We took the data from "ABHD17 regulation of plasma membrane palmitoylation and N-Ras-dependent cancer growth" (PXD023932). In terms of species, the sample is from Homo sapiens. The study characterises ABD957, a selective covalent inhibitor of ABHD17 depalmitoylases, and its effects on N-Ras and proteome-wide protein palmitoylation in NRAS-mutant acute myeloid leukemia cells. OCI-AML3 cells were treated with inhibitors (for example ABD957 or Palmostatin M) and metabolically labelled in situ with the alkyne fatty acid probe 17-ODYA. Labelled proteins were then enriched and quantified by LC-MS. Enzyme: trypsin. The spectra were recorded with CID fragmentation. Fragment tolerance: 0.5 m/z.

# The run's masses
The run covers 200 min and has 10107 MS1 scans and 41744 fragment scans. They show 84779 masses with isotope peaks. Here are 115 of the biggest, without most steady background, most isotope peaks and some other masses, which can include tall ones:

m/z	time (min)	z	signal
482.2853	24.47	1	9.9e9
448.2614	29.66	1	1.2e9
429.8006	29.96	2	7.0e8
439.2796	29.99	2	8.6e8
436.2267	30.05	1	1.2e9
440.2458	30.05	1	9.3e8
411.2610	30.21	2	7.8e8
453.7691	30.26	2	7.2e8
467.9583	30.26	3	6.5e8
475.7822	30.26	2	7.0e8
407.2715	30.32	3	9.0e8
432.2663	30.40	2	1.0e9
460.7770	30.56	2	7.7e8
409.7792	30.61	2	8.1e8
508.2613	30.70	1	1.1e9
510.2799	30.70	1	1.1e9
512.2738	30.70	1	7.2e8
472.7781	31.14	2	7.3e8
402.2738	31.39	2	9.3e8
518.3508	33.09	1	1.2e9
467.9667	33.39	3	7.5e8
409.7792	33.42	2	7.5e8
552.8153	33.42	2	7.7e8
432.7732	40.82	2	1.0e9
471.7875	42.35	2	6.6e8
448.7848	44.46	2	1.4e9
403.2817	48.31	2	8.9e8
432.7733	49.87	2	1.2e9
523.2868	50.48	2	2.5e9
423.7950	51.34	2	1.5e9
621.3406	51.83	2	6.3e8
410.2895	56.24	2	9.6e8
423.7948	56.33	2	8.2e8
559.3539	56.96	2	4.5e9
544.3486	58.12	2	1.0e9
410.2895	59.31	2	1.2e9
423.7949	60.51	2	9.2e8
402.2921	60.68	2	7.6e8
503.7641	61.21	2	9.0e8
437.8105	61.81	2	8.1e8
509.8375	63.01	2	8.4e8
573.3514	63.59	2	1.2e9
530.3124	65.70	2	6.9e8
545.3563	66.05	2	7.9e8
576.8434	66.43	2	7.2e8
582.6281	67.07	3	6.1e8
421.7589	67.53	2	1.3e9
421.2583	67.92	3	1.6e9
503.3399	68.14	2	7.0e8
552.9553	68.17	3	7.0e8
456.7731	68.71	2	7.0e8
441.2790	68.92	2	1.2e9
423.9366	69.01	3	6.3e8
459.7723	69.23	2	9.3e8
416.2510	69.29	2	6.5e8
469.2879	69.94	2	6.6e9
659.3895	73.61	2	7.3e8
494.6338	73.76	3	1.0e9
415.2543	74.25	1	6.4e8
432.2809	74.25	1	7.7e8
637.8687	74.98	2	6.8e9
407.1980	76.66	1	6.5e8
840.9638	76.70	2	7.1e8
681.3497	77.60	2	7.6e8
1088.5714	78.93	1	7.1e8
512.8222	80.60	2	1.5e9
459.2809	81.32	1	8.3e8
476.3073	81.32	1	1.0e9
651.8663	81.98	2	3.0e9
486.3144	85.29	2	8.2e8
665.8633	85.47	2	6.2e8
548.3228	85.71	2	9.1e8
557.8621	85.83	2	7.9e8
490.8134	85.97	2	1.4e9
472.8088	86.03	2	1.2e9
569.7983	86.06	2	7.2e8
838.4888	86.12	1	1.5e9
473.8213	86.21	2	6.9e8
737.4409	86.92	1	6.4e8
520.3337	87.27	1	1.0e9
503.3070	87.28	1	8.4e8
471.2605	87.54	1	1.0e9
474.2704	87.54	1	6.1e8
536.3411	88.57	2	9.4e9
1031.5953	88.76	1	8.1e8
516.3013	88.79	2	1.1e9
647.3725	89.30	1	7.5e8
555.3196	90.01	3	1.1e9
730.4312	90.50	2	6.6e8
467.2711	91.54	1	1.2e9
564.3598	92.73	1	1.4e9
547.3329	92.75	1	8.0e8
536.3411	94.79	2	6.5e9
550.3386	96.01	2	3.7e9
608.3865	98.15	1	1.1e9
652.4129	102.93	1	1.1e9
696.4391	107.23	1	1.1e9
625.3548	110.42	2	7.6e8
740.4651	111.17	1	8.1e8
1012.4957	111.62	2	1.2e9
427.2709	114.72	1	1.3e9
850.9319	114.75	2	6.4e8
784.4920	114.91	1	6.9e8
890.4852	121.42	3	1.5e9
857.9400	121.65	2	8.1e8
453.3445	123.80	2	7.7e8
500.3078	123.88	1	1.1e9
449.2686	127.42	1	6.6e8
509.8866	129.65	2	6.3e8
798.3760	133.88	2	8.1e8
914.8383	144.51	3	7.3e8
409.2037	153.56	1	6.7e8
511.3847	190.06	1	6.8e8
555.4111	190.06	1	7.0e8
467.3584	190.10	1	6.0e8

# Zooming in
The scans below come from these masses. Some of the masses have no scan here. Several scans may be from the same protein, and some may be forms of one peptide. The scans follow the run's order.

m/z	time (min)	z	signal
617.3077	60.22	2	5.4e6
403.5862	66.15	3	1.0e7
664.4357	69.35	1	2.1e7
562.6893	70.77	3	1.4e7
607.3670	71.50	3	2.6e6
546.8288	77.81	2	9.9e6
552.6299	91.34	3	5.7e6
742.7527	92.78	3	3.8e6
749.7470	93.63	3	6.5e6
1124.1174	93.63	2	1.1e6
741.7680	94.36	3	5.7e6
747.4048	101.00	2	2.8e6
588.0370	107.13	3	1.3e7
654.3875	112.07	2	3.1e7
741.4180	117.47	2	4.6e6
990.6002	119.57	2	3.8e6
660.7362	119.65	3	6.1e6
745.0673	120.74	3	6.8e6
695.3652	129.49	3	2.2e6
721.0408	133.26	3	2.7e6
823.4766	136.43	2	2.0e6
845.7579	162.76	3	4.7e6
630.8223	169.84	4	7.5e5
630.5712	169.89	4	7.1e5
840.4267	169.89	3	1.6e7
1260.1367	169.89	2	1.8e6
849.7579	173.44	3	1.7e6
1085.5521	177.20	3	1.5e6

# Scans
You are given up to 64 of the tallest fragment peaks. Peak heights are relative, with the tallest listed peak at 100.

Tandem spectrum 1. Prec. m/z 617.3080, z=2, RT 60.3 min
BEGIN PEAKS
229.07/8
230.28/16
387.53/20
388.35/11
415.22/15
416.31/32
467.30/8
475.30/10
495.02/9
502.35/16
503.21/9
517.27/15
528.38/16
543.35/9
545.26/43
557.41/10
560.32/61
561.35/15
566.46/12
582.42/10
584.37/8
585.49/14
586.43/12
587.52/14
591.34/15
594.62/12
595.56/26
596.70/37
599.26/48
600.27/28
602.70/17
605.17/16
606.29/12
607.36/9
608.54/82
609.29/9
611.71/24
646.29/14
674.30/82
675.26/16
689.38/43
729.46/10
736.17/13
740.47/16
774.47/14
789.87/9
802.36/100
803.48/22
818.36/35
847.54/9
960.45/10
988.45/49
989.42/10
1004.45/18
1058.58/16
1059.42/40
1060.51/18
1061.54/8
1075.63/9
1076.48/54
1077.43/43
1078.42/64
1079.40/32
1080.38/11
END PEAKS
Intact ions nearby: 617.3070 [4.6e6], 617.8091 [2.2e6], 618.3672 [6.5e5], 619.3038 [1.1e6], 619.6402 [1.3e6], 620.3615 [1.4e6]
Fragment annotation:
y4	560.32
y5 +E	689.38
y6 +E	818.36
b2 +[+229.1629]-GE	416.31
b3 +E	545.26
b4 +E	674.30
b5 +Q	802.36
b6 +W	988.45
b7 +A	1059.42
y2-NH3	229.07
y3-NH3	415.22
a3	517.27
a4	646.29
a6	960.45
p-H2O^2+	608.54
y4 M+1	561.35
b4 M+1	675.26
b5 M+1	803.48
b6 M+1	989.42
b7 M+1	1060.51
Likeliest peptide: [+229.1629]-GEEEQWAR
Conf.: very high
Alternatives: none in contention
Protein: Bcl-2-binding component 3, isoforms 1/2 (BBC3, Q9BXH1)

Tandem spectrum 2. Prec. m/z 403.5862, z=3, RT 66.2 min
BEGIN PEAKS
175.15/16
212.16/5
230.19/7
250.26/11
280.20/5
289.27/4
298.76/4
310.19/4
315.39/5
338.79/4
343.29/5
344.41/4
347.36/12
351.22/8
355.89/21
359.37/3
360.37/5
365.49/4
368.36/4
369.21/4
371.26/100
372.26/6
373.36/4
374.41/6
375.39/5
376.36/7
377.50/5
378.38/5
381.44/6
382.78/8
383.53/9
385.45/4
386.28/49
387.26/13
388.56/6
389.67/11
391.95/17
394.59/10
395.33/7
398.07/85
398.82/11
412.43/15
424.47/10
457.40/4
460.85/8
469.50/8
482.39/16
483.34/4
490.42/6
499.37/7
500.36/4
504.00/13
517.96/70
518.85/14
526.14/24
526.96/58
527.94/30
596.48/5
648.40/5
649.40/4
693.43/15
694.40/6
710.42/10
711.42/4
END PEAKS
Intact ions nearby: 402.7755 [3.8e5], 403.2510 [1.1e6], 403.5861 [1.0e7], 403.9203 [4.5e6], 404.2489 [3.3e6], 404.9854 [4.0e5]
Fragment annotation:
y1 +R	175.15
y2 +N	289.27
y3 +P	386.28
b1 +[+229.1629]-L	343.29
b3 +RP	596.48
b5^2+ +NI	412.43
b6^2+ +P	460.85
b7^2+ +N	517.96
y4^2+ or b2^2+	250.26
y6^2+ or b4^2+	355.89
b2-NH3 or y4-NH3	482.39
y6-NH3 or b4-NH3	693.43
y6 or b4	710.42
y3 M+1	387.26
Likeliest peptide: [+229.1629]-LRPNIPNR
Conf.: very high
Alternatives: none in contention
Protein: TGF-beta receptor type-1 (TGFBR1, P36897)

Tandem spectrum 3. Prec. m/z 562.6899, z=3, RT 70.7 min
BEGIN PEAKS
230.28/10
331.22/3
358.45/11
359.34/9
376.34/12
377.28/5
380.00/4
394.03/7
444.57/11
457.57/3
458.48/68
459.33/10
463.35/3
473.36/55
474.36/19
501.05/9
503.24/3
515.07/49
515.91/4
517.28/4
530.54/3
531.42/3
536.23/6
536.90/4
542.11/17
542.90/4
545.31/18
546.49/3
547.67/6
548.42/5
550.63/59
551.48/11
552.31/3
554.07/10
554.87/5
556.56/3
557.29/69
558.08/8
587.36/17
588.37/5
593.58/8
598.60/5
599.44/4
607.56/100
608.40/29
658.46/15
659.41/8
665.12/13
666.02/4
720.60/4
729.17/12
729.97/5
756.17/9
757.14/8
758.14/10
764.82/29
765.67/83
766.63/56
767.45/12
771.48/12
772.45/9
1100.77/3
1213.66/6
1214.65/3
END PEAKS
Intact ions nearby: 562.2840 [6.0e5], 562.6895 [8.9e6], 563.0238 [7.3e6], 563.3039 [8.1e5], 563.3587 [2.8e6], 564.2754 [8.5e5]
Fragment annotation:
y1 +K[+229.1629]	376.34
y2 +P	473.36
y3 +N	587.36
y4 +A	658.46
y5 +L	771.48
y8^2+ +K[+229.1629]AE	665.12
b2^2+ +[+229.1629]-QK[+229.1629]	358.45
b3^2+ +A	394.03
b4^2+ +E	458.48
b5^2+ +L	515.07
b6^2+ +A	550.63
b7 +N	1213.66
b7^2+	607.56
y2 M+1	474.36
y3 M+1	588.37
y4 M+1	659.41
b7 M+1	1214.65
Likeliest peptide: [+229.1629]-QK[+229.1629]AELANPK[+229.1629]
Conf.: very high
Alternatives: none in contention
Protein: Dehydrogenase/reductase SDR family member 9 (DHRS9, Q9BPW9)

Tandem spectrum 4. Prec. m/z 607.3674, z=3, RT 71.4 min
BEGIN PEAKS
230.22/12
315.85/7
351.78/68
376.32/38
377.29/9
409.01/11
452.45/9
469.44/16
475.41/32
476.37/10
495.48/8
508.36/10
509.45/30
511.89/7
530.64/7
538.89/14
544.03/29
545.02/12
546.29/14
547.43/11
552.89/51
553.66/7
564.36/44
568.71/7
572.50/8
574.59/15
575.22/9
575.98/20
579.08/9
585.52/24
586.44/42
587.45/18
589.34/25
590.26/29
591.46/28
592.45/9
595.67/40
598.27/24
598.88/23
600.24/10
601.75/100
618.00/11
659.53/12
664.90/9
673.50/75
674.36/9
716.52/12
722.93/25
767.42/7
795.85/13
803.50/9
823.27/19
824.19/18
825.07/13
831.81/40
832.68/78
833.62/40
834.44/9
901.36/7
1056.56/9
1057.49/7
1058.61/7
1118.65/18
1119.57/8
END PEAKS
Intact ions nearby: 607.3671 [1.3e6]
Fragment annotation:
y1 +K[+229.1629]	376.32
y2 +V	475.41
y4 +LQ	716.52
y5 +S	803.50
y8 +NSN	1118.65
b2^2+ +[+229.1629]-K[+229.1629]D	351.78
b3^2+ +N	409.01
b4^2+ +S	452.45
b5^2+ +N	509.45
b6^2+ +S	552.89
b8^2+ +LQ	673.50
b9^2+ +V	722.93
y3-H2O	585.52
b6-H2O^2+	544.03
p-H2O^3+	601.75
y1 M+1	377.29
y2 M+1	476.37
y8 M+1	1119.57
Likeliest peptide: [+229.1629]-K[+229.1629]DNSNSLQVK[+229.1629]
Conf.: very high
Alternatives: none in contention
Protein: RAS guanyl-releasing protein 2 (RASGRP2, Q7LDG7)

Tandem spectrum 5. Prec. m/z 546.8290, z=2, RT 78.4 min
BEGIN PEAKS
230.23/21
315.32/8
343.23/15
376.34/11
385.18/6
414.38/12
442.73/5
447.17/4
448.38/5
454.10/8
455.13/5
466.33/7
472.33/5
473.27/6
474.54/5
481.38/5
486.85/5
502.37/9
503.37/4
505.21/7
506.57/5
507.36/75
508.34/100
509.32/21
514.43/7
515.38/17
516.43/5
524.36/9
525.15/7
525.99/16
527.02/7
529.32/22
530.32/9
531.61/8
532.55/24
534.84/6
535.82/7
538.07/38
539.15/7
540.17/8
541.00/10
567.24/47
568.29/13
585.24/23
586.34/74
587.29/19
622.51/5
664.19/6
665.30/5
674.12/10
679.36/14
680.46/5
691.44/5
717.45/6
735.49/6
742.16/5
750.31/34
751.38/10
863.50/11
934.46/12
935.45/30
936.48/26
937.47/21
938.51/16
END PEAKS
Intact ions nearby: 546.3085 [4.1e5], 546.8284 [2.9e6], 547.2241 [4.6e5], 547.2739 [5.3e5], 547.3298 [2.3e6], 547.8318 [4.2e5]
Fragment annotation: nothing assigned
Likeliest peptide: unknown

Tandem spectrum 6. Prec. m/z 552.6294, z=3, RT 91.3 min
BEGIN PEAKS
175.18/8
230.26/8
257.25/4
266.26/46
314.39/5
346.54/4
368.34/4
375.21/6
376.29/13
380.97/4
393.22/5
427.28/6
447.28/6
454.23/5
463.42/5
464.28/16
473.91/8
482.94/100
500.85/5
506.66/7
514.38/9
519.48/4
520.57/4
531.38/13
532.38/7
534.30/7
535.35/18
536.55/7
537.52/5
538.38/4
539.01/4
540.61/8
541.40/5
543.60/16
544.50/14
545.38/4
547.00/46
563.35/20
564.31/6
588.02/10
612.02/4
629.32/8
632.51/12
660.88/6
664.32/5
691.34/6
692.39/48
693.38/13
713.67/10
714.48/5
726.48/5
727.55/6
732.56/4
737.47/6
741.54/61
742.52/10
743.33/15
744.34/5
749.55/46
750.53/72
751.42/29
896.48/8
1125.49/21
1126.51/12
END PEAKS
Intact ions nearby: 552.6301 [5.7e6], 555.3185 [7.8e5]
Fragment annotation:
y1 +R	175.18
y4 +SLR	531.38
y4^2+	266.26
y7^2+ +FND	454.23
y8^2+ +G	482.94
y11^2+ +AVE	632.51
b1 +[+229.1629]-Y	393.22
b2 +A	464.28
b3 +V	563.35
b4 +E	692.39
b5 +G	749.55
b6 +F	896.48
b8 +ND	1125.49
b11^2+ +SLR	741.54
y3-NH3	427.28
y4-NH3	514.38
y5-NH3	629.32
y8-H2O^2+	473.91
y10-H2O^2+	588.02
a3	535.35
b3 M+1	564.31
b4 M+1	693.38
b8 M+1	1126.51
Likeliest peptide: [+229.1629]-YAVEGFNDSLRR
Conf.: very high
Alternatives: none in contention
Protein: Dehydrogenase/reductase SDR family member 9 (DHRS9, Q9BPW9)

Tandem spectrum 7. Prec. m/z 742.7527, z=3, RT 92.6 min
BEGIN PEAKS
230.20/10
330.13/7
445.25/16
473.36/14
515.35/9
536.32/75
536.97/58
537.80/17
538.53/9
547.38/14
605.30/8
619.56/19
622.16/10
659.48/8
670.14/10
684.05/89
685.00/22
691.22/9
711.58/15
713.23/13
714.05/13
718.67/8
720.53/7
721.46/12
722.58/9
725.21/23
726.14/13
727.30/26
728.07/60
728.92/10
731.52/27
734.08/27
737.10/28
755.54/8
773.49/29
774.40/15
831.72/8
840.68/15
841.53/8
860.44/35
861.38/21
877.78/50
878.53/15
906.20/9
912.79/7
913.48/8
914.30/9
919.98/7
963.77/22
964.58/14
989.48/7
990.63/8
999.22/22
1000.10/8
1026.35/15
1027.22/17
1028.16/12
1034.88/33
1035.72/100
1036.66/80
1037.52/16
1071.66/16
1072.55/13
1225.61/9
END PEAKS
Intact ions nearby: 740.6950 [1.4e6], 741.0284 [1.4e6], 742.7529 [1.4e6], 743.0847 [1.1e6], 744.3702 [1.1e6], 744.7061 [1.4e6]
Fragment annotation:
y3 +NGK[+229.1629]	547.38
y5 +PE	773.49
y6 +S	860.44
y7 +E	989.48
y11^2+	877.78
y12^2+ +A	913.48
y13^2+ +T	963.77
b3 +[+229.1629]-ATA	473.36
b7^2+	619.56
b8^2+ +E	684.05
b9^2+ +S	727.30
b11^2+ +PE	840.68
y4-NH3	659.48
b11-H2O^2+	831.72
a3	445.25
p-H2O^3+	737.10
y5 M+1	774.40
y6 M+1	861.38
Likeliest peptide: [+229.1629]-ATAPFK[+229.1629]YESPENGK[+229.1629]
Conf.: very high
Alternatives: none in contention
Protein: Myeloid cell nuclear differentiation antigen (MNDA, P41218)

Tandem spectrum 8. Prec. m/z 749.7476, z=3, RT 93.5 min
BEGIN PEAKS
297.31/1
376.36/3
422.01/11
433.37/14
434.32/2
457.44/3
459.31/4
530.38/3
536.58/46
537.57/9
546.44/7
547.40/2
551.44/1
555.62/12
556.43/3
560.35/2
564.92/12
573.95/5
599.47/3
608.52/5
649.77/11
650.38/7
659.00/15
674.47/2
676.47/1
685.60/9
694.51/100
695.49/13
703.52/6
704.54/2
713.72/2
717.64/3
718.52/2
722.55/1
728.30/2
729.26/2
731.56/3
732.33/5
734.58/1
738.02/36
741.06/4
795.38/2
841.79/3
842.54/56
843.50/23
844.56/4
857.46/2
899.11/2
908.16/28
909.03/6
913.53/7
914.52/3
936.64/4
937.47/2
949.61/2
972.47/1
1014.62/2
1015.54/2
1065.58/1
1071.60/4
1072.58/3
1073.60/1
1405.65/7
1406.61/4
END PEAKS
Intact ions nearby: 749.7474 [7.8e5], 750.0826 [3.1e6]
Fragment annotation:
y1 +K[+229.1629]	376.36
y2 +G	433.37
y3 +L	546.44
y4 +Q	674.47
y6 +PA	842.54
y6^2+	422.01
y7 +A	913.53
y7^2+	457.44
y8 +T	1014.62
b3 +[+229.1629]-SAA	459.31
b7	857.46
b9^2+ +DS	530.38
b10^2+ +S	573.95
b13 +STA	1405.65
b13^2+	703.52
b17^2+	908.16
b18^2+ +G	936.64
b10-H2O^2+	564.92
b11-H2O^2+	608.52
b12-H2O^2+	659.00
b13-H2O^2+	694.51
b17-H2O^2+	899.11
y2 M+1	434.32
y3 M+1	547.40
y6 M+1	843.50
y7 M+1	914.52
y8 M+1	1015.54
b13 M+1	1406.61
Likeliest peptide: [+229.1629]-SAAPSTLDSSSTAPAQLGK[+229.1629]
Conf.: very high
Alternatives: none in contention
Protein: Signal recognition particle receptor subunit beta (SRPRB, Q9Y5M8)

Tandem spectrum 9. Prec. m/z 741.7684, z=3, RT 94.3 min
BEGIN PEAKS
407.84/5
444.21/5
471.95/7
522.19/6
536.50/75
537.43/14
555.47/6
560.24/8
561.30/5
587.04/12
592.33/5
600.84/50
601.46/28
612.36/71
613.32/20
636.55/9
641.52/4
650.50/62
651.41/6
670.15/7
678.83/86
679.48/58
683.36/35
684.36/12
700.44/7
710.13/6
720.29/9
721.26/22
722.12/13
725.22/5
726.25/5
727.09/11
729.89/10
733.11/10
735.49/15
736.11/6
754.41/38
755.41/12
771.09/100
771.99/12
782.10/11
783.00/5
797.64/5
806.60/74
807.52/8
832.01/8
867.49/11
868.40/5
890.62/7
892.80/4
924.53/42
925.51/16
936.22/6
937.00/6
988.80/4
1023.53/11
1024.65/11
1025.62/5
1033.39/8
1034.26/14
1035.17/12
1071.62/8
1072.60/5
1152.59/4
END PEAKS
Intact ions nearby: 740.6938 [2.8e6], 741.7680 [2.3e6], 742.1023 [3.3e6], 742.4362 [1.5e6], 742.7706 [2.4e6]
Fragment annotation:
y4	444.21
y6 +PA	612.36
y7 +A	683.36
y8 +A	754.41
y9 +L	867.49
y10 +G	924.53
y11 +V	1023.53
y12 +E	1152.59
b2 +[+229.1629]-K[+229.1629]I	700.44
b3^2+ +N	407.84
b4^2+ +Q	471.95
b5 +E	1071.62
b5^2+	536.50
b6^2+ +E	600.84
b7^2+ +V	650.50
b8^2+ +G	678.83
b9^2+ +L	735.49
b10^2+ +A	771.09
b11^2+ +A	806.60
b13^2+ +PA	890.62
y6 M+1	613.32
y7 M+1	684.36
y8 M+1	755.41
y9 M+1	868.40
y10 M+1	925.51
b5 M+1	1072.60
Likeliest peptide: [+229.1629]-K[+229.1629]INQEEVGLAAPAPTAR
Conf.: very high
Alternatives: none in contention
Protein: Myeloid cell nuclear differentiation antigen (MNDA, P41218)

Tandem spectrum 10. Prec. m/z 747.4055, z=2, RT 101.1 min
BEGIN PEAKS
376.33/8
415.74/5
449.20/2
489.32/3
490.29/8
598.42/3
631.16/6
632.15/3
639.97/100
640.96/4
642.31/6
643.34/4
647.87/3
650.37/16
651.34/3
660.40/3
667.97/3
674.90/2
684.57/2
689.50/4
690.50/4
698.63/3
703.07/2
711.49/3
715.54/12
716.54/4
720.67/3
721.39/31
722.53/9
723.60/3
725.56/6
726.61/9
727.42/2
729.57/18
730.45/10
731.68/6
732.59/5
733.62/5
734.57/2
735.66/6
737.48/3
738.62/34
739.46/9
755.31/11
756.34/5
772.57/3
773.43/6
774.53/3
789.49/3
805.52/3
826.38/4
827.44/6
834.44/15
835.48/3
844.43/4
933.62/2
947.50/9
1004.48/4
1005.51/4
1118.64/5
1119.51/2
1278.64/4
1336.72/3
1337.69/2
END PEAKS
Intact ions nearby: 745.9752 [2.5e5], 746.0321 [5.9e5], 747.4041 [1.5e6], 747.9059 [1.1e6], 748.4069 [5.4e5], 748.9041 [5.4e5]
Fragment annotation:
y1 +K[+229.1629]	376.33
y2 +N	490.29
y3 +C[+57.0215]	650.37
y4 +A	721.39
y5 +I	834.44
y6 +L	947.50
y9 +PSF	1278.64
y9^2+	639.97
y10^2+ +T	690.50
b6	660.40
b7 +I	773.43
b8 +A	844.43
b9 +C[+57.0215]	1004.48
b10 +N	1118.64
b6-H2O	642.31
b7-H2O	755.31
b8-H2O	826.38
b8-NH3	827.44
p-H2O^2+	738.62
y3 M+1	651.34
y4 M+1	722.53
b7 M+1	774.53
y5 M+1	835.48
b10 M+1	1119.51
Likeliest peptide: NTPSFLIAC[+57.0215]NK[+229.1629]
Conf.: very high
Alternatives: none in contention
Protein: Signal recognition particle receptor subunit beta (SRPRB, Q9Y5M8)

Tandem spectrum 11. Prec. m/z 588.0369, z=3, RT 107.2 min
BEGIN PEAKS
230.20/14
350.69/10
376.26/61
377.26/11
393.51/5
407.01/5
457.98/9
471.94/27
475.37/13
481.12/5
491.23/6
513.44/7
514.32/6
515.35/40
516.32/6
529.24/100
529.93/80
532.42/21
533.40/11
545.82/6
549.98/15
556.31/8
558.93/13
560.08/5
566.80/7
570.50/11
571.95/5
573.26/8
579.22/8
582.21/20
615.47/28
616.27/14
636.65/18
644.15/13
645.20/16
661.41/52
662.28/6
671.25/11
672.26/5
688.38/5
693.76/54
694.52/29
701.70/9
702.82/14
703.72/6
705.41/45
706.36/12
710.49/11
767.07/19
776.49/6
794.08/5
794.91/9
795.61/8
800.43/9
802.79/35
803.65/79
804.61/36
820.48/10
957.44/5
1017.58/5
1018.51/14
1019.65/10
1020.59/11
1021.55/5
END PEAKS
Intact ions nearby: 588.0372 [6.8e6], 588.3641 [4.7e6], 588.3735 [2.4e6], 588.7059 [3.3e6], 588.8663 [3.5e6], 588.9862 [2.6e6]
Fragment annotation:
y1 +K[+229.1629]	376.26
y2 +D	491.23
y4 +IT	705.41
y5 +D	820.48
y6^2+ +E	475.37
y8^2+ +K[+229.1629]I	710.49
b2^2+ +[+229.1629]-LK[+229.1629]	350.69
b4^2+ +IE	471.94
b5^2+ +D	529.24
b7^2+ +IT	636.65
b8^2+ +D	693.76
y4-NH3	688.38
b3-H2O	795.61
p-H2O^3+	582.21
y1 M+1	377.26
y4 M+1	706.36
Likeliest peptide: [+229.1629]-LK[+229.1629]IEDITDK[+229.1629]
Conf.: very high
Alternatives: none in contention
Protein: Dehydrogenase/reductase SDR family member 9 (DHRS9, Q9BPW9)

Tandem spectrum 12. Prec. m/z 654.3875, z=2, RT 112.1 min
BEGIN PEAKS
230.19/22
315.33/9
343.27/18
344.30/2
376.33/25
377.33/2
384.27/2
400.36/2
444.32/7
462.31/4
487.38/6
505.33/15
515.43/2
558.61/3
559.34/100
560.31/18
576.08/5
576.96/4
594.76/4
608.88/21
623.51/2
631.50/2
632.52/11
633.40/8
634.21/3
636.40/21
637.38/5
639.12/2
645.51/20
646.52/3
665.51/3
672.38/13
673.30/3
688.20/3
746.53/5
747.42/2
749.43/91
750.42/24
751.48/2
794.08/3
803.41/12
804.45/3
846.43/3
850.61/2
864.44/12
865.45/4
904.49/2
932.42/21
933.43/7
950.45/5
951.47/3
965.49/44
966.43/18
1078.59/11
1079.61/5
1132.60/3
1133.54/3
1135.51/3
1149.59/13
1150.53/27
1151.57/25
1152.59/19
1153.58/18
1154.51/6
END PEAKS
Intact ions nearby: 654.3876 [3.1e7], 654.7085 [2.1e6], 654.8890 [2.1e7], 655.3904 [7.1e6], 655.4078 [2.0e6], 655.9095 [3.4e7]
Fragment annotation:
y1 +K[+229.1629]	376.33
y2 +E	505.33
y3 +M	636.40
y4 +L	749.43
y5 +D	864.44
y6 +T	965.49
b1 +[+229.1629]-I	343.27
b2 +T	444.32
b3 +D	559.34
b4 +L	672.38
b5 +M	803.41
b6 +E	932.42
y2-H2O	487.38
y5-H2O	846.43
a1	315.33
a6	904.49
p-H2O^2+	645.51
y1 M+1	377.33
b3 M+1	560.31
y3 M+1	637.38
b4 M+1	673.30
y4 M+1	750.42
b5 M+1	804.45
y5 M+1	865.45
b6 M+1	933.43
y6 M+1	966.43
Likeliest peptide: [+229.1629]-ITDLMEK[+229.1629]
Conf.: very high
Alternatives: none in contention
Protein: Myeloid cell nuclear differentiation antigen (MNDA, P41218)

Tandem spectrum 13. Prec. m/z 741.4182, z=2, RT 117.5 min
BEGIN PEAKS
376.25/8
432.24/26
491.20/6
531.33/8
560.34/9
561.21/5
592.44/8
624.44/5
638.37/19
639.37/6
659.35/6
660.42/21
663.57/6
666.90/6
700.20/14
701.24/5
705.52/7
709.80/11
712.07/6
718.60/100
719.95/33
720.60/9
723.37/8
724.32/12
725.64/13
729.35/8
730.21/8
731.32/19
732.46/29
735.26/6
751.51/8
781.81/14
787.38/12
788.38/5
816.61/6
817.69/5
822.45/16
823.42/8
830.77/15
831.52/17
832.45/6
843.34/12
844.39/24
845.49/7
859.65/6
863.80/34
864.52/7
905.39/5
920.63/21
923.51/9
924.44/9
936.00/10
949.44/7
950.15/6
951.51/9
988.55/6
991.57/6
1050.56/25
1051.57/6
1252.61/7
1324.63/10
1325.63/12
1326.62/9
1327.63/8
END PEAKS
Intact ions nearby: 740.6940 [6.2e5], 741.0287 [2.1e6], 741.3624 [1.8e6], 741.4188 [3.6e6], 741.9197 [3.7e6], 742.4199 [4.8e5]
Fragment annotation:
y1 +K[+229.1629]	376.25
y2 +S[+27.9949]	491.20
y3 +F	638.37
y4 +I	751.51
y5 +A	822.45
y6 +E	951.51
y7 +V	1050.56
b2 +[+229.1629]-SD	432.24
b3 +V	531.33
b4 +E	660.42
b5 +A	731.32
b6 +I	844.39
b7 +F	991.57
p-H2O^2+	732.46
y3 M+1	639.37
y5 M+1	823.42
b6 M+1	845.49
y7 M+1	1051.57
Likeliest peptide: [+229.1629]-SDVEAIFS[+27.9949]K[+229.1629]
Conf.: high
Alternatives: none in contention
Protein: Heterogeneous nuclear ribonucleoproteins C1/C2 (HNRNPC, P07910) (or a close relative)

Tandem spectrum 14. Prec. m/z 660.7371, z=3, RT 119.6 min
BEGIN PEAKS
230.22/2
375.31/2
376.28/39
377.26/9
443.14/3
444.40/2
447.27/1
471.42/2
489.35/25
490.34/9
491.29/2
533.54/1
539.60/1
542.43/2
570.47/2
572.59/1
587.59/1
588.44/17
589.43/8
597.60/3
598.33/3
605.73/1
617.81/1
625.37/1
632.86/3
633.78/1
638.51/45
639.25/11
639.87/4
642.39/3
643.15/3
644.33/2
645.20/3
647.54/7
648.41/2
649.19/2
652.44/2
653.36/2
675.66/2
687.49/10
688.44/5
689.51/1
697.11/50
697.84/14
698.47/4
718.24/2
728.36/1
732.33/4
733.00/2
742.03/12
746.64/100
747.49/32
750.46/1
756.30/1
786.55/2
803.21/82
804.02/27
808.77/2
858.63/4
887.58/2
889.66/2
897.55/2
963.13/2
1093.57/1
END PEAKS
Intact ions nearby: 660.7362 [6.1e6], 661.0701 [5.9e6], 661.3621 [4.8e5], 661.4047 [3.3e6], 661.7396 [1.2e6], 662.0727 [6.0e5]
Fragment annotation:
y1 +K[+229.1629]	376.28
y2 +L	489.35
y3 +V	588.44
y4 +V	687.49
b2 +[+229.1629]-NV	443.14
b6	897.55
b10^2+	647.54
b11^2+ +V	697.11
b12^2+ +V	746.64
b13^2+ +L	803.21
y3-H2O	570.47
b10-H2O^2+	638.51
y1 M+1	377.26
y2 M+1	490.34
y3 M+1	589.43
y4 M+1	688.44
Likeliest peptide: [+229.1629]-NVPQNDPVTVVVLK[+229.1629]
Conf.: high
Alternatives: none in contention
Protein: Myeloid cell nuclear differentiation antigen (MNDA, P41218)

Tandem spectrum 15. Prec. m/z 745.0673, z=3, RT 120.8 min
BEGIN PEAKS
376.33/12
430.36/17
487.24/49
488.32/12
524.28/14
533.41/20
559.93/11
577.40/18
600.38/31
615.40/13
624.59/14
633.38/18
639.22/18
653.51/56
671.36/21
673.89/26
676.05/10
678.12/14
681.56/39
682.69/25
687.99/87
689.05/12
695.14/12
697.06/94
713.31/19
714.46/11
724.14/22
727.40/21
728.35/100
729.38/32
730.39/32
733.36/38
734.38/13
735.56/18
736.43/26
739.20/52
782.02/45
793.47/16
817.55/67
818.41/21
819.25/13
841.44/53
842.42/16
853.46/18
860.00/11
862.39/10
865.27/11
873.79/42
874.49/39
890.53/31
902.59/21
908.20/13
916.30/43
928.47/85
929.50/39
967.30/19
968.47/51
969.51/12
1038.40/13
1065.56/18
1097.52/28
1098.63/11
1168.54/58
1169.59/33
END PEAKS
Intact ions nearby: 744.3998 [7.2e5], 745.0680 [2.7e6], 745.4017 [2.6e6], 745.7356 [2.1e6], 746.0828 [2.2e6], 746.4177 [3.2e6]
Fragment annotation:
y5	487.24
y6 +L	600.38
y7 +A	671.36
y8 +G	728.35
y9 +I	841.44
y10 +S	928.47
y11 +H	1065.56
y11^2+	533.41
y13^2+ +EA	633.38
b3 +[+229.1629]-AYL	577.40
b5 +YL	853.46
b6 +D	968.47
b7 +E	1097.52
b8 +A	1168.54
b9^2+ +H	653.51
b10^2+ +S	697.06
b12^2+ +IG	782.02
b13^2+ +A	817.55
b14^2+ +L	873.79
b15^2+ +G	902.59
y12-H2O^2+	559.93
b10-H2O^2+	687.99
p-H2O^3+	739.20
y5 M+1	488.32
y8 M+1	729.38
y9 M+1	842.42
y10 M+1	929.50
b6 M+1	969.51
b7 M+1	1098.63
b8 M+1	1169.59
Likeliest peptide: [+229.1629]-AYLYLDEAHSIGALGPTGR
Conf.: very high
Alternatives: none in contention
Protein: Serine palmitoyltransferase 2 (SPTLC2, O15270)

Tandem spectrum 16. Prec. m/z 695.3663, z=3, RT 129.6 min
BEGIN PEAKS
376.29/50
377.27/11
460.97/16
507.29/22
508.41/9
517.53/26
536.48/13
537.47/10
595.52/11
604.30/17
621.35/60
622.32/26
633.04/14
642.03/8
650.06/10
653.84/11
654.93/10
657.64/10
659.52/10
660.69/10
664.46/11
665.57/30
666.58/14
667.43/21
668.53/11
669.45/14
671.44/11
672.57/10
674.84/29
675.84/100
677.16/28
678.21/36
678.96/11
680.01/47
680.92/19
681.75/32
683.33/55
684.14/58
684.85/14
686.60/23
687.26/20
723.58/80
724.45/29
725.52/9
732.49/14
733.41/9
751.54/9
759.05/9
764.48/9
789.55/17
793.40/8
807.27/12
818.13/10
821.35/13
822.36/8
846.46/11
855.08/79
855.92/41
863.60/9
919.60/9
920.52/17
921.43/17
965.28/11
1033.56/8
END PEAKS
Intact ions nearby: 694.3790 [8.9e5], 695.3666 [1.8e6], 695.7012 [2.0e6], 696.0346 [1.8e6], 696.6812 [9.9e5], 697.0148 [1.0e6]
Fragment annotation:
y1 +K[+229.1629]	376.29
y2 +M	507.29
y3 +N	621.35
b6	920.52
b7 +L	1033.56
b10^2+ +DDS	675.84
b11^2+ +I	732.49
b12^2+ +N	789.55
b13^2+ +M	855.08
b11-H2O^2+	723.58
b7^2+ or y7-H2O^2+	517.53
b5 or y5	821.35
y1 M+1	377.27
y2 M+1	508.41
y3 M+1	622.32
Likeliest peptide: [+229.1629]-YMAPEVLDDSINMK[+229.1629]
Conf.: high
Alternatives: none in contention
Protein: TGF-beta receptor type-1 (TGFBR1, P36897)

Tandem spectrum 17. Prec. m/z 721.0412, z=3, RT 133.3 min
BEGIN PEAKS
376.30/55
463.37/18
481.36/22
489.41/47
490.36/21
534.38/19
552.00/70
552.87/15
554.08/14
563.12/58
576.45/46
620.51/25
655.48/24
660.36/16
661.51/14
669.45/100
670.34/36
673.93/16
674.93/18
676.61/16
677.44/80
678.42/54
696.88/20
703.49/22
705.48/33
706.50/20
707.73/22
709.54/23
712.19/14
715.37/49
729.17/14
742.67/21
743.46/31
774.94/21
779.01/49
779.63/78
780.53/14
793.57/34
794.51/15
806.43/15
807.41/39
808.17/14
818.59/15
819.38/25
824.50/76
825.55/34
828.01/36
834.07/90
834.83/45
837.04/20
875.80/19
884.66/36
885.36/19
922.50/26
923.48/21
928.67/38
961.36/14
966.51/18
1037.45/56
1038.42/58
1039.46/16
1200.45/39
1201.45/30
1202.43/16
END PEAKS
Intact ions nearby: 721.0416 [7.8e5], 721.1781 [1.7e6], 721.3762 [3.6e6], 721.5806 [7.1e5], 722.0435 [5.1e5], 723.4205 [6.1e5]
Fragment annotation:
y1 +K[+229.1629]	376.30
y2 +I	489.41
y3 +S	576.45
y4 +T	677.44
y5 +F	824.50
y6^2+ +H	481.36
y7^2+ +Y	563.12
y8^2+ +D	620.51
y10^2+ +MD	743.46
b5	807.41
b6 +D	922.50
b7 +D	1037.45
b8 +Y	1200.45
b9^2+ +H	669.45
b11^2+ +FT	793.57
b12^2+ +S	837.04
y4-NH3 or b9-H2O^2+	660.36
p-H2O^3+	715.37
y2 M+1	490.36
y5 M+1	825.55
b8 M+1	1201.45
Likeliest peptide: [+229.1629]-GFELMDDYHFTSIK[+229.1629]
Conf.: very high
Alternatives: none in contention
Protein: Myeloid cell nuclear differentiation antigen (MNDA, P41218)

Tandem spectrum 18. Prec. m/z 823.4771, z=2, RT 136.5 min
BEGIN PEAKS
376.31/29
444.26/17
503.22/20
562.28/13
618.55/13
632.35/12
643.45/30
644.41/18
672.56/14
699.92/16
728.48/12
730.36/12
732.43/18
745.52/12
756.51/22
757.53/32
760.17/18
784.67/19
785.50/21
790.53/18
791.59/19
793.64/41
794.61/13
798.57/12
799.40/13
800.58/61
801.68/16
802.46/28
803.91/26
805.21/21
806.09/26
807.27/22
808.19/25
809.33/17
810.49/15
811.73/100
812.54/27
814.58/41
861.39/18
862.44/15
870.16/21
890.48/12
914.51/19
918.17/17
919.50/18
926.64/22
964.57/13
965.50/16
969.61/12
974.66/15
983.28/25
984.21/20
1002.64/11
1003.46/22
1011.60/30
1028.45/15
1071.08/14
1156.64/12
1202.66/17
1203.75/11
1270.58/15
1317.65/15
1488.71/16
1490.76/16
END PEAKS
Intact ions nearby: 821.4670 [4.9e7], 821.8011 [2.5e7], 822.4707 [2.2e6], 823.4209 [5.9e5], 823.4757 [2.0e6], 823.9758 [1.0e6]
Fragment annotation:
y1 +K[+229.1629]	376.31
y3 +LE	618.55
y4 +N	732.43
y5 +E	861.39
y6 +L	974.66
y8 +S[+27.9949]L	1202.66
y9 +D	1317.65
b2 +[+229.1629]-VD	444.26
b4 +S[+27.9949]L	672.56
b5 +L	785.50
b6 +E	914.51
b7 +N	1028.45
b9 +LE	1270.58
b7-NH3	1011.60
a5	757.53
p-H2O^2+	814.58
y8 M+1	1203.75
Likeliest peptide: [+229.1629]-VDS[+27.9949]LLENLEK[+229.1629]
Conf.: moderate
Alternatives: none in contention
Protein: Heterogeneous nuclear ribonucleoproteins C1/C2 (HNRNPC, P07910) (or a close relative), if the peptide is right

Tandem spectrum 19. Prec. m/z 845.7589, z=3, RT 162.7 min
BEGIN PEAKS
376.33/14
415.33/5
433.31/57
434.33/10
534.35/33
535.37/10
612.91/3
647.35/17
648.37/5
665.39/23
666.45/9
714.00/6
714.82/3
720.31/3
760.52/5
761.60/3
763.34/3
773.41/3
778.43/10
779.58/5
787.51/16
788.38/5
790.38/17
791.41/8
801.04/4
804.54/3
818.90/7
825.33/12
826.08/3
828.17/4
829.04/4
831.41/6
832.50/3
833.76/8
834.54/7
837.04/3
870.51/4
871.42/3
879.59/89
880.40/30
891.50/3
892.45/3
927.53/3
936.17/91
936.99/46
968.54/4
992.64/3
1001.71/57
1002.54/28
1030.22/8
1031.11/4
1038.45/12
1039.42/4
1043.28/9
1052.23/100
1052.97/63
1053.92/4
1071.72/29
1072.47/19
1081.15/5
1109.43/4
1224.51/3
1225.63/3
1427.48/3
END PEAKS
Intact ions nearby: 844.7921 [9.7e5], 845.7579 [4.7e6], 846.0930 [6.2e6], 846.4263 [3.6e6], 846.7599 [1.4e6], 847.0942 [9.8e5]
Fragment annotation:
y1 +K[+229.1629]	376.33
y2 +G	433.31
y3 +T	534.35
y4 +M	665.39
y5 +L	778.43
b5	790.38
b6 +T	891.50
b7 +M[+15.9949]	1038.45
b8 +A	1109.43
b9 +D	1224.51
b12^2+ +SDF	787.51
b14^2+ +LA	879.59
b15^2+ +L	936.17
b16^2+ +M	1001.71
b17^2+ +T	1052.23
y2-H2O	415.33
y5-H2O	760.52
y6-H2O	831.41
b14-H2O^2+	870.51
b16-H2O^2+	992.64
b17-H2O^2+	1043.28
b18-H2O^2+	1071.72
y2 M+1	434.33
y3 M+1	535.37
y4 M+1	666.45
y5 M+1	779.58
b5 M+1	791.41
b7 M+1	1039.42
b9 M+1	1225.63
Likeliest peptide: [+229.1629]-ADC[+57.0215]TITM[+15.9949]ADSDFLALMTGK[+229.1629]
Conf.: very high
Alternatives: none in contention
Protein: Sterol carrier protein 2 (SCP2, P22307)

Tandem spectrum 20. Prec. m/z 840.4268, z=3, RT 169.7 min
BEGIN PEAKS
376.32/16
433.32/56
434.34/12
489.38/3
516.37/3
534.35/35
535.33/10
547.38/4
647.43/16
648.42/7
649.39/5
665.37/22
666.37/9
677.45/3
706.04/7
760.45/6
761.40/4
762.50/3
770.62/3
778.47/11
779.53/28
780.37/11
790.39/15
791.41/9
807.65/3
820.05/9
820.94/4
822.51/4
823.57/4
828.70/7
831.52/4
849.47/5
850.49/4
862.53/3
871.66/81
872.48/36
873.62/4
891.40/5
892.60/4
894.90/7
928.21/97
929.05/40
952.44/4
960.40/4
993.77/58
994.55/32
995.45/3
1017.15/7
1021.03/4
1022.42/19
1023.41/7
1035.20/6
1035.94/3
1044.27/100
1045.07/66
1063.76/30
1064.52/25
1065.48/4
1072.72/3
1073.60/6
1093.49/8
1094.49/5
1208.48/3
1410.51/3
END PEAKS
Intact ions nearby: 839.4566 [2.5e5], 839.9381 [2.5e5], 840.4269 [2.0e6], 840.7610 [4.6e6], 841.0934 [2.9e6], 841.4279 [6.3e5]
Against scan 19, the neutral mass is about 16.00 Da lighter. The peaks in common include scan 19's b5, b6, y1, y2, y3, y4 and y5. Moved by the same mass, divided by the ion's charge: scan 19's b7 to 1022.42, b8 to 1093.49, b9 to 1208.48, b12^2+ to 779.53, b14^2+ to 871.66.
Fragment annotation:
y1 +K[+229.1629]	376.32
y2 +G	433.32
y3 +T	534.35
y4 +M	665.37
y5 +L	778.47
y6 +A	849.47
b4	677.45
b5 +I	790.39
b6 +T	891.40
b7 +M	1022.42
b8 +A	1093.49
b9 +D	1208.48
b11 +SD	1410.51
b12^2+ +F	779.53
b14^2+ +LA	871.66
b15^2+ +L	928.21
b16^2+ +M	993.77
b17^2+ +T	1044.27
b18^2+ +G	1072.72
y3-H2O	516.37
y5-H2O	760.45
y6-H2O	831.52
b14-H2O^2+	862.53
b18-H2O^2+	1063.76
y10-H2O^2+ or y4-H2O	647.43
y2 M+1	434.34
y3 M+1	535.33
y4 M+1	666.37
b5 M+1	791.41
y6 M+1	850.49
b6 M+1	892.60
b7 M+1	1023.41
b8 M+1	1094.49
Likeliest peptide: [+229.1629]-ADC[+57.0215]TITMADSDFLALMTGK[+229.1629]
Conf.: very high
Alternatives: none in contention
Protein: Sterol carrier protein 2 (SCP2, P22307)

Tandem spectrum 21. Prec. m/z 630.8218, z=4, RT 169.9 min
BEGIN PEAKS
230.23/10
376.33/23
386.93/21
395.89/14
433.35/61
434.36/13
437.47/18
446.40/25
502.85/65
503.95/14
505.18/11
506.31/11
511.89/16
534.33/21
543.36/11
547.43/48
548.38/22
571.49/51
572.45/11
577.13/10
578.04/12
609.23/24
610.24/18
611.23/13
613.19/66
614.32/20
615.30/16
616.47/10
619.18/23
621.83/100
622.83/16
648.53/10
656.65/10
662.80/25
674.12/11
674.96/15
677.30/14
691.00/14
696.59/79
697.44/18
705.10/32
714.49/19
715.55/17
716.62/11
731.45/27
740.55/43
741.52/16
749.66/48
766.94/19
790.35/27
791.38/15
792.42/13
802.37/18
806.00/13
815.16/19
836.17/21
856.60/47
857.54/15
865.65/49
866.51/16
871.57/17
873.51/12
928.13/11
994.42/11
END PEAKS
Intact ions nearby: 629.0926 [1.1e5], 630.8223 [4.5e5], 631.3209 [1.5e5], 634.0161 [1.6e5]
Fragment annotation:
y1 +K[+229.1629]	376.33
y2 +G	433.35
y3 +T	534.33
y9^2+	613.19
y10^2+ +S	656.65
y12^2+ +AD	749.66
y13^2+ +M	815.16
y14^2+ +T	865.65
b4	677.30
b5 +I	790.35
b8^2+ +TMA	547.43
b10^2+ +DS	648.53
b13^2+ +DFL	836.17
b14^2+ +A	871.57
b15^2+ +L	928.13
b6-H2O	873.51
y2 M+1	434.36
b5 M+1	791.38
Likeliest peptide: [+229.1629]-ADC[+57.0215]TITMADSDFLALMTGK[+229.1629] at M+1
Conf.: very high
Alternatives: none in contention
Protein: Sterol carrier protein 2 (SCP2, P22307)

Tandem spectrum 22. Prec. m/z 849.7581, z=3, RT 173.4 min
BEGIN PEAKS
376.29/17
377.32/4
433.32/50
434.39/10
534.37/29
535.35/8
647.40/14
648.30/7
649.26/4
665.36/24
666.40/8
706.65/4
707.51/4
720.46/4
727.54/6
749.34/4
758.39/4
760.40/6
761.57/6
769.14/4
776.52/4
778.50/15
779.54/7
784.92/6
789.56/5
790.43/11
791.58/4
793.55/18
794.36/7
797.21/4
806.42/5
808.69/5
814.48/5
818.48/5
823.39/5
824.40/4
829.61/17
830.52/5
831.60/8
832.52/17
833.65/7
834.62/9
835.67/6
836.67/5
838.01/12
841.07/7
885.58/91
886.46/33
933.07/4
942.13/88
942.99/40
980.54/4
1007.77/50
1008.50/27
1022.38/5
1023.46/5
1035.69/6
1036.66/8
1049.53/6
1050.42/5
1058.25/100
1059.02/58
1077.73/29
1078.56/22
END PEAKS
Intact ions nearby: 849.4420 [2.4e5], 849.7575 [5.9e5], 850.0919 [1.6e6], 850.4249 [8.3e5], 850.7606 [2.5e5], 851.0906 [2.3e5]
Fragment annotation:
y1 +K[+229.1629]	376.29
y2 +G	433.32
y3 +T	534.37
y4 +M	665.36
y5 +L	778.50
b5	790.43
b12^2+	793.55
b14^2+ +LA	885.58
b15^2+ +L	942.13
b16^2+ +M	1007.77
b17^2+ +T	1058.25
y6-H2O	831.60
y6-NH3	832.52
b18-H2O^2+	1077.73
y4-H2O or y10-H2O^2+	647.40
y1 M+1	377.32
y2 M+1	434.39
y3 M+1	535.35
y4 M+1	666.40
y5 M+1	779.54
b5 M+1	791.58
y6-NH3 M+1	833.65
Likeliest peptide: [+229.1629]-ADC[+57.0215]TIT[+27.9949]MADSDFLALMTGK[+229.1629]
Conf.: very low
Alternatives: [+229.1629]-ADC[+57.0215]T[+27.9949]ITMADSDFLALMTGK[+229.1629] (very low); [+229.1629]-ADC[+57.0215]TITMADS[+27.9949]DFLALMTGK[+229.1629] (very low)
Too few site-determining ions to place the modification firmly.
Protein: Sterol carrier protein 2 (SCP2, P22307), if the peptide is right

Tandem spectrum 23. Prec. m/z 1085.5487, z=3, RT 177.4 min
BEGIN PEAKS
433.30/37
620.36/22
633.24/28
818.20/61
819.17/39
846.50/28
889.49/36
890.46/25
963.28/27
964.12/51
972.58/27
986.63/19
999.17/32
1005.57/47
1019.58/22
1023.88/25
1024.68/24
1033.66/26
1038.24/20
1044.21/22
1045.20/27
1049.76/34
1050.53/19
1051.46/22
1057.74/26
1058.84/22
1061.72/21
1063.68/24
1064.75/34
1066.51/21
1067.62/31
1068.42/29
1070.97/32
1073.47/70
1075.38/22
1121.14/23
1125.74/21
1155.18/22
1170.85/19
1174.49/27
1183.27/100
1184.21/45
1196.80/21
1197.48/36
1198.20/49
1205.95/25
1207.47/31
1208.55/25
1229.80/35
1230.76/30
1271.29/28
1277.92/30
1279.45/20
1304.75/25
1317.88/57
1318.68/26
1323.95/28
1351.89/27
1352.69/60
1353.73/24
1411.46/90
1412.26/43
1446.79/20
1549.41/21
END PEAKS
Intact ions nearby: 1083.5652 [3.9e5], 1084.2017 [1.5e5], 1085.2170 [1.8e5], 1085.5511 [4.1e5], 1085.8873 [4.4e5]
Fragment annotation: nothing assigned
Likeliest peptide: not identified

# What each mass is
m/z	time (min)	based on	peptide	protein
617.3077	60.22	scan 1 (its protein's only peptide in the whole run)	[+229.1629]-GEEEQWAR	BBC3 (rests on one peptide)
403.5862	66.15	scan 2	[+229.1629]-LRPNIPNR	TGFBR1
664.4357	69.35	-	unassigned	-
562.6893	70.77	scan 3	[+229.1629]-QK[+229.1629]AELANPK[+229.1629]	DHRS9
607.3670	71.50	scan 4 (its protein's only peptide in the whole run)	[+229.1629]-K[+229.1629]DNSNSLQVK[+229.1629]	RASGRP2 (rests on one peptide)
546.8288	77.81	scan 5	unassigned	-
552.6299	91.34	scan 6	[+229.1629]-YAVEGFNDSLRR	DHRS9
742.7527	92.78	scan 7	[+229.1629]-ATAPFK[+229.1629]YESPENGK[+229.1629]	MNDA
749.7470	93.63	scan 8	[+229.1629]-SAAPSTLDSSSTAPAQLGK[+229.1629]	SRPRB
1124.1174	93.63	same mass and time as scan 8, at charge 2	[+229.1629]-SAAPSTLDSSSTAPAQLGK[+229.1629]	SRPRB
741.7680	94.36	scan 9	[+229.1629]-K[+229.1629]INQEEVGLAAPAPTAR	MNDA
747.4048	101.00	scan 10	NTPSFLIAC[+57.0215]NK[+229.1629]	SRPRB
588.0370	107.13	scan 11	[+229.1629]-LK[+229.1629]IEDITDK[+229.1629]	DHRS9
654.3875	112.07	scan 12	[+229.1629]-ITDLMEK[+229.1629]	MNDA
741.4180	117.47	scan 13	[+229.1629]-SDVEAIFS[+27.9949]K[+229.1629]	HNRNPC (or a close relative)
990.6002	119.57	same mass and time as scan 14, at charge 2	[+229.1629]-NVPQNDPVTVVVLK[+229.1629]	MNDA
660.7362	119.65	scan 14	[+229.1629]-NVPQNDPVTVVVLK[+229.1629]	MNDA
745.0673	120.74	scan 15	[+229.1629]-AYLYLDEAHSIGALGPTGR	SPTLC2
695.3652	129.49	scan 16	[+229.1629]-YMAPEVLDDSINMK[+229.1629]	TGFBR1
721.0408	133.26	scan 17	[+229.1629]-GFELMDDYHFTSIK[+229.1629]	MNDA
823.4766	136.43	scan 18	[+229.1629]-VDS[+27.9949]LLENLEK[+229.1629] (uncertain)	HNRNPC (or a close relative), if the peptide is right
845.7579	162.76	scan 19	[+229.1629]-ADC[+57.0215]TITM[+15.9949]ADSDFLALMTGK[+229.1629]	SCP2
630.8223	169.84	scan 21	[+229.1629]-ADC[+57.0215]TITMADSDFLALMTGK[+229.1629] at M+1	SCP2
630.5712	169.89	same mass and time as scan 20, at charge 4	[+229.1629]-ADC[+57.0215]TITMADSDFLALMTGK[+229.1629]	SCP2
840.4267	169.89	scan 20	[+229.1629]-ADC[+57.0215]TITMADSDFLALMTGK[+229.1629]	SCP2
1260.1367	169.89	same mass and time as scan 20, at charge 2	[+229.1629]-ADC[+57.0215]TITMADSDFLALMTGK[+229.1629]	SCP2
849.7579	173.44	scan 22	[+229.1629]-ADC[+57.0215]TIT[+27.9949]MADSDFLALMTGK[+229.1629] (only a guess)	SCP2, if the peptide is right
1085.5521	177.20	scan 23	unassigned	-

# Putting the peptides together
- Scans 2 and 16: 2 peptides of TGF-beta receptor type-1 (TGFBR1, P36897). These scans cover residues 378-391 and 450-457 of its 503 residues.
- Scans 3, 6 and 11: 3 peptides of Dehydrogenase/reductase SDR family member 9 (DHRS9, Q9BPW9). These scans cover residues 22-30, 181-192 and 309-317 of its 319 residues.
- Scans 7, 9, 12, 14 and 17: 5 peptides of Myeloid cell nuclear differentiation antigen (MNDA, P41218). These scans cover residues 13-26, 48-54, 103-119 and 205-232 of its 407 residues.
- Scans 8 and 10: 2 peptides of Signal recognition particle receptor subunit beta (SRPRB, Q9Y5M8). These scans cover residues 171-181 and 209-227 of its 271 residues.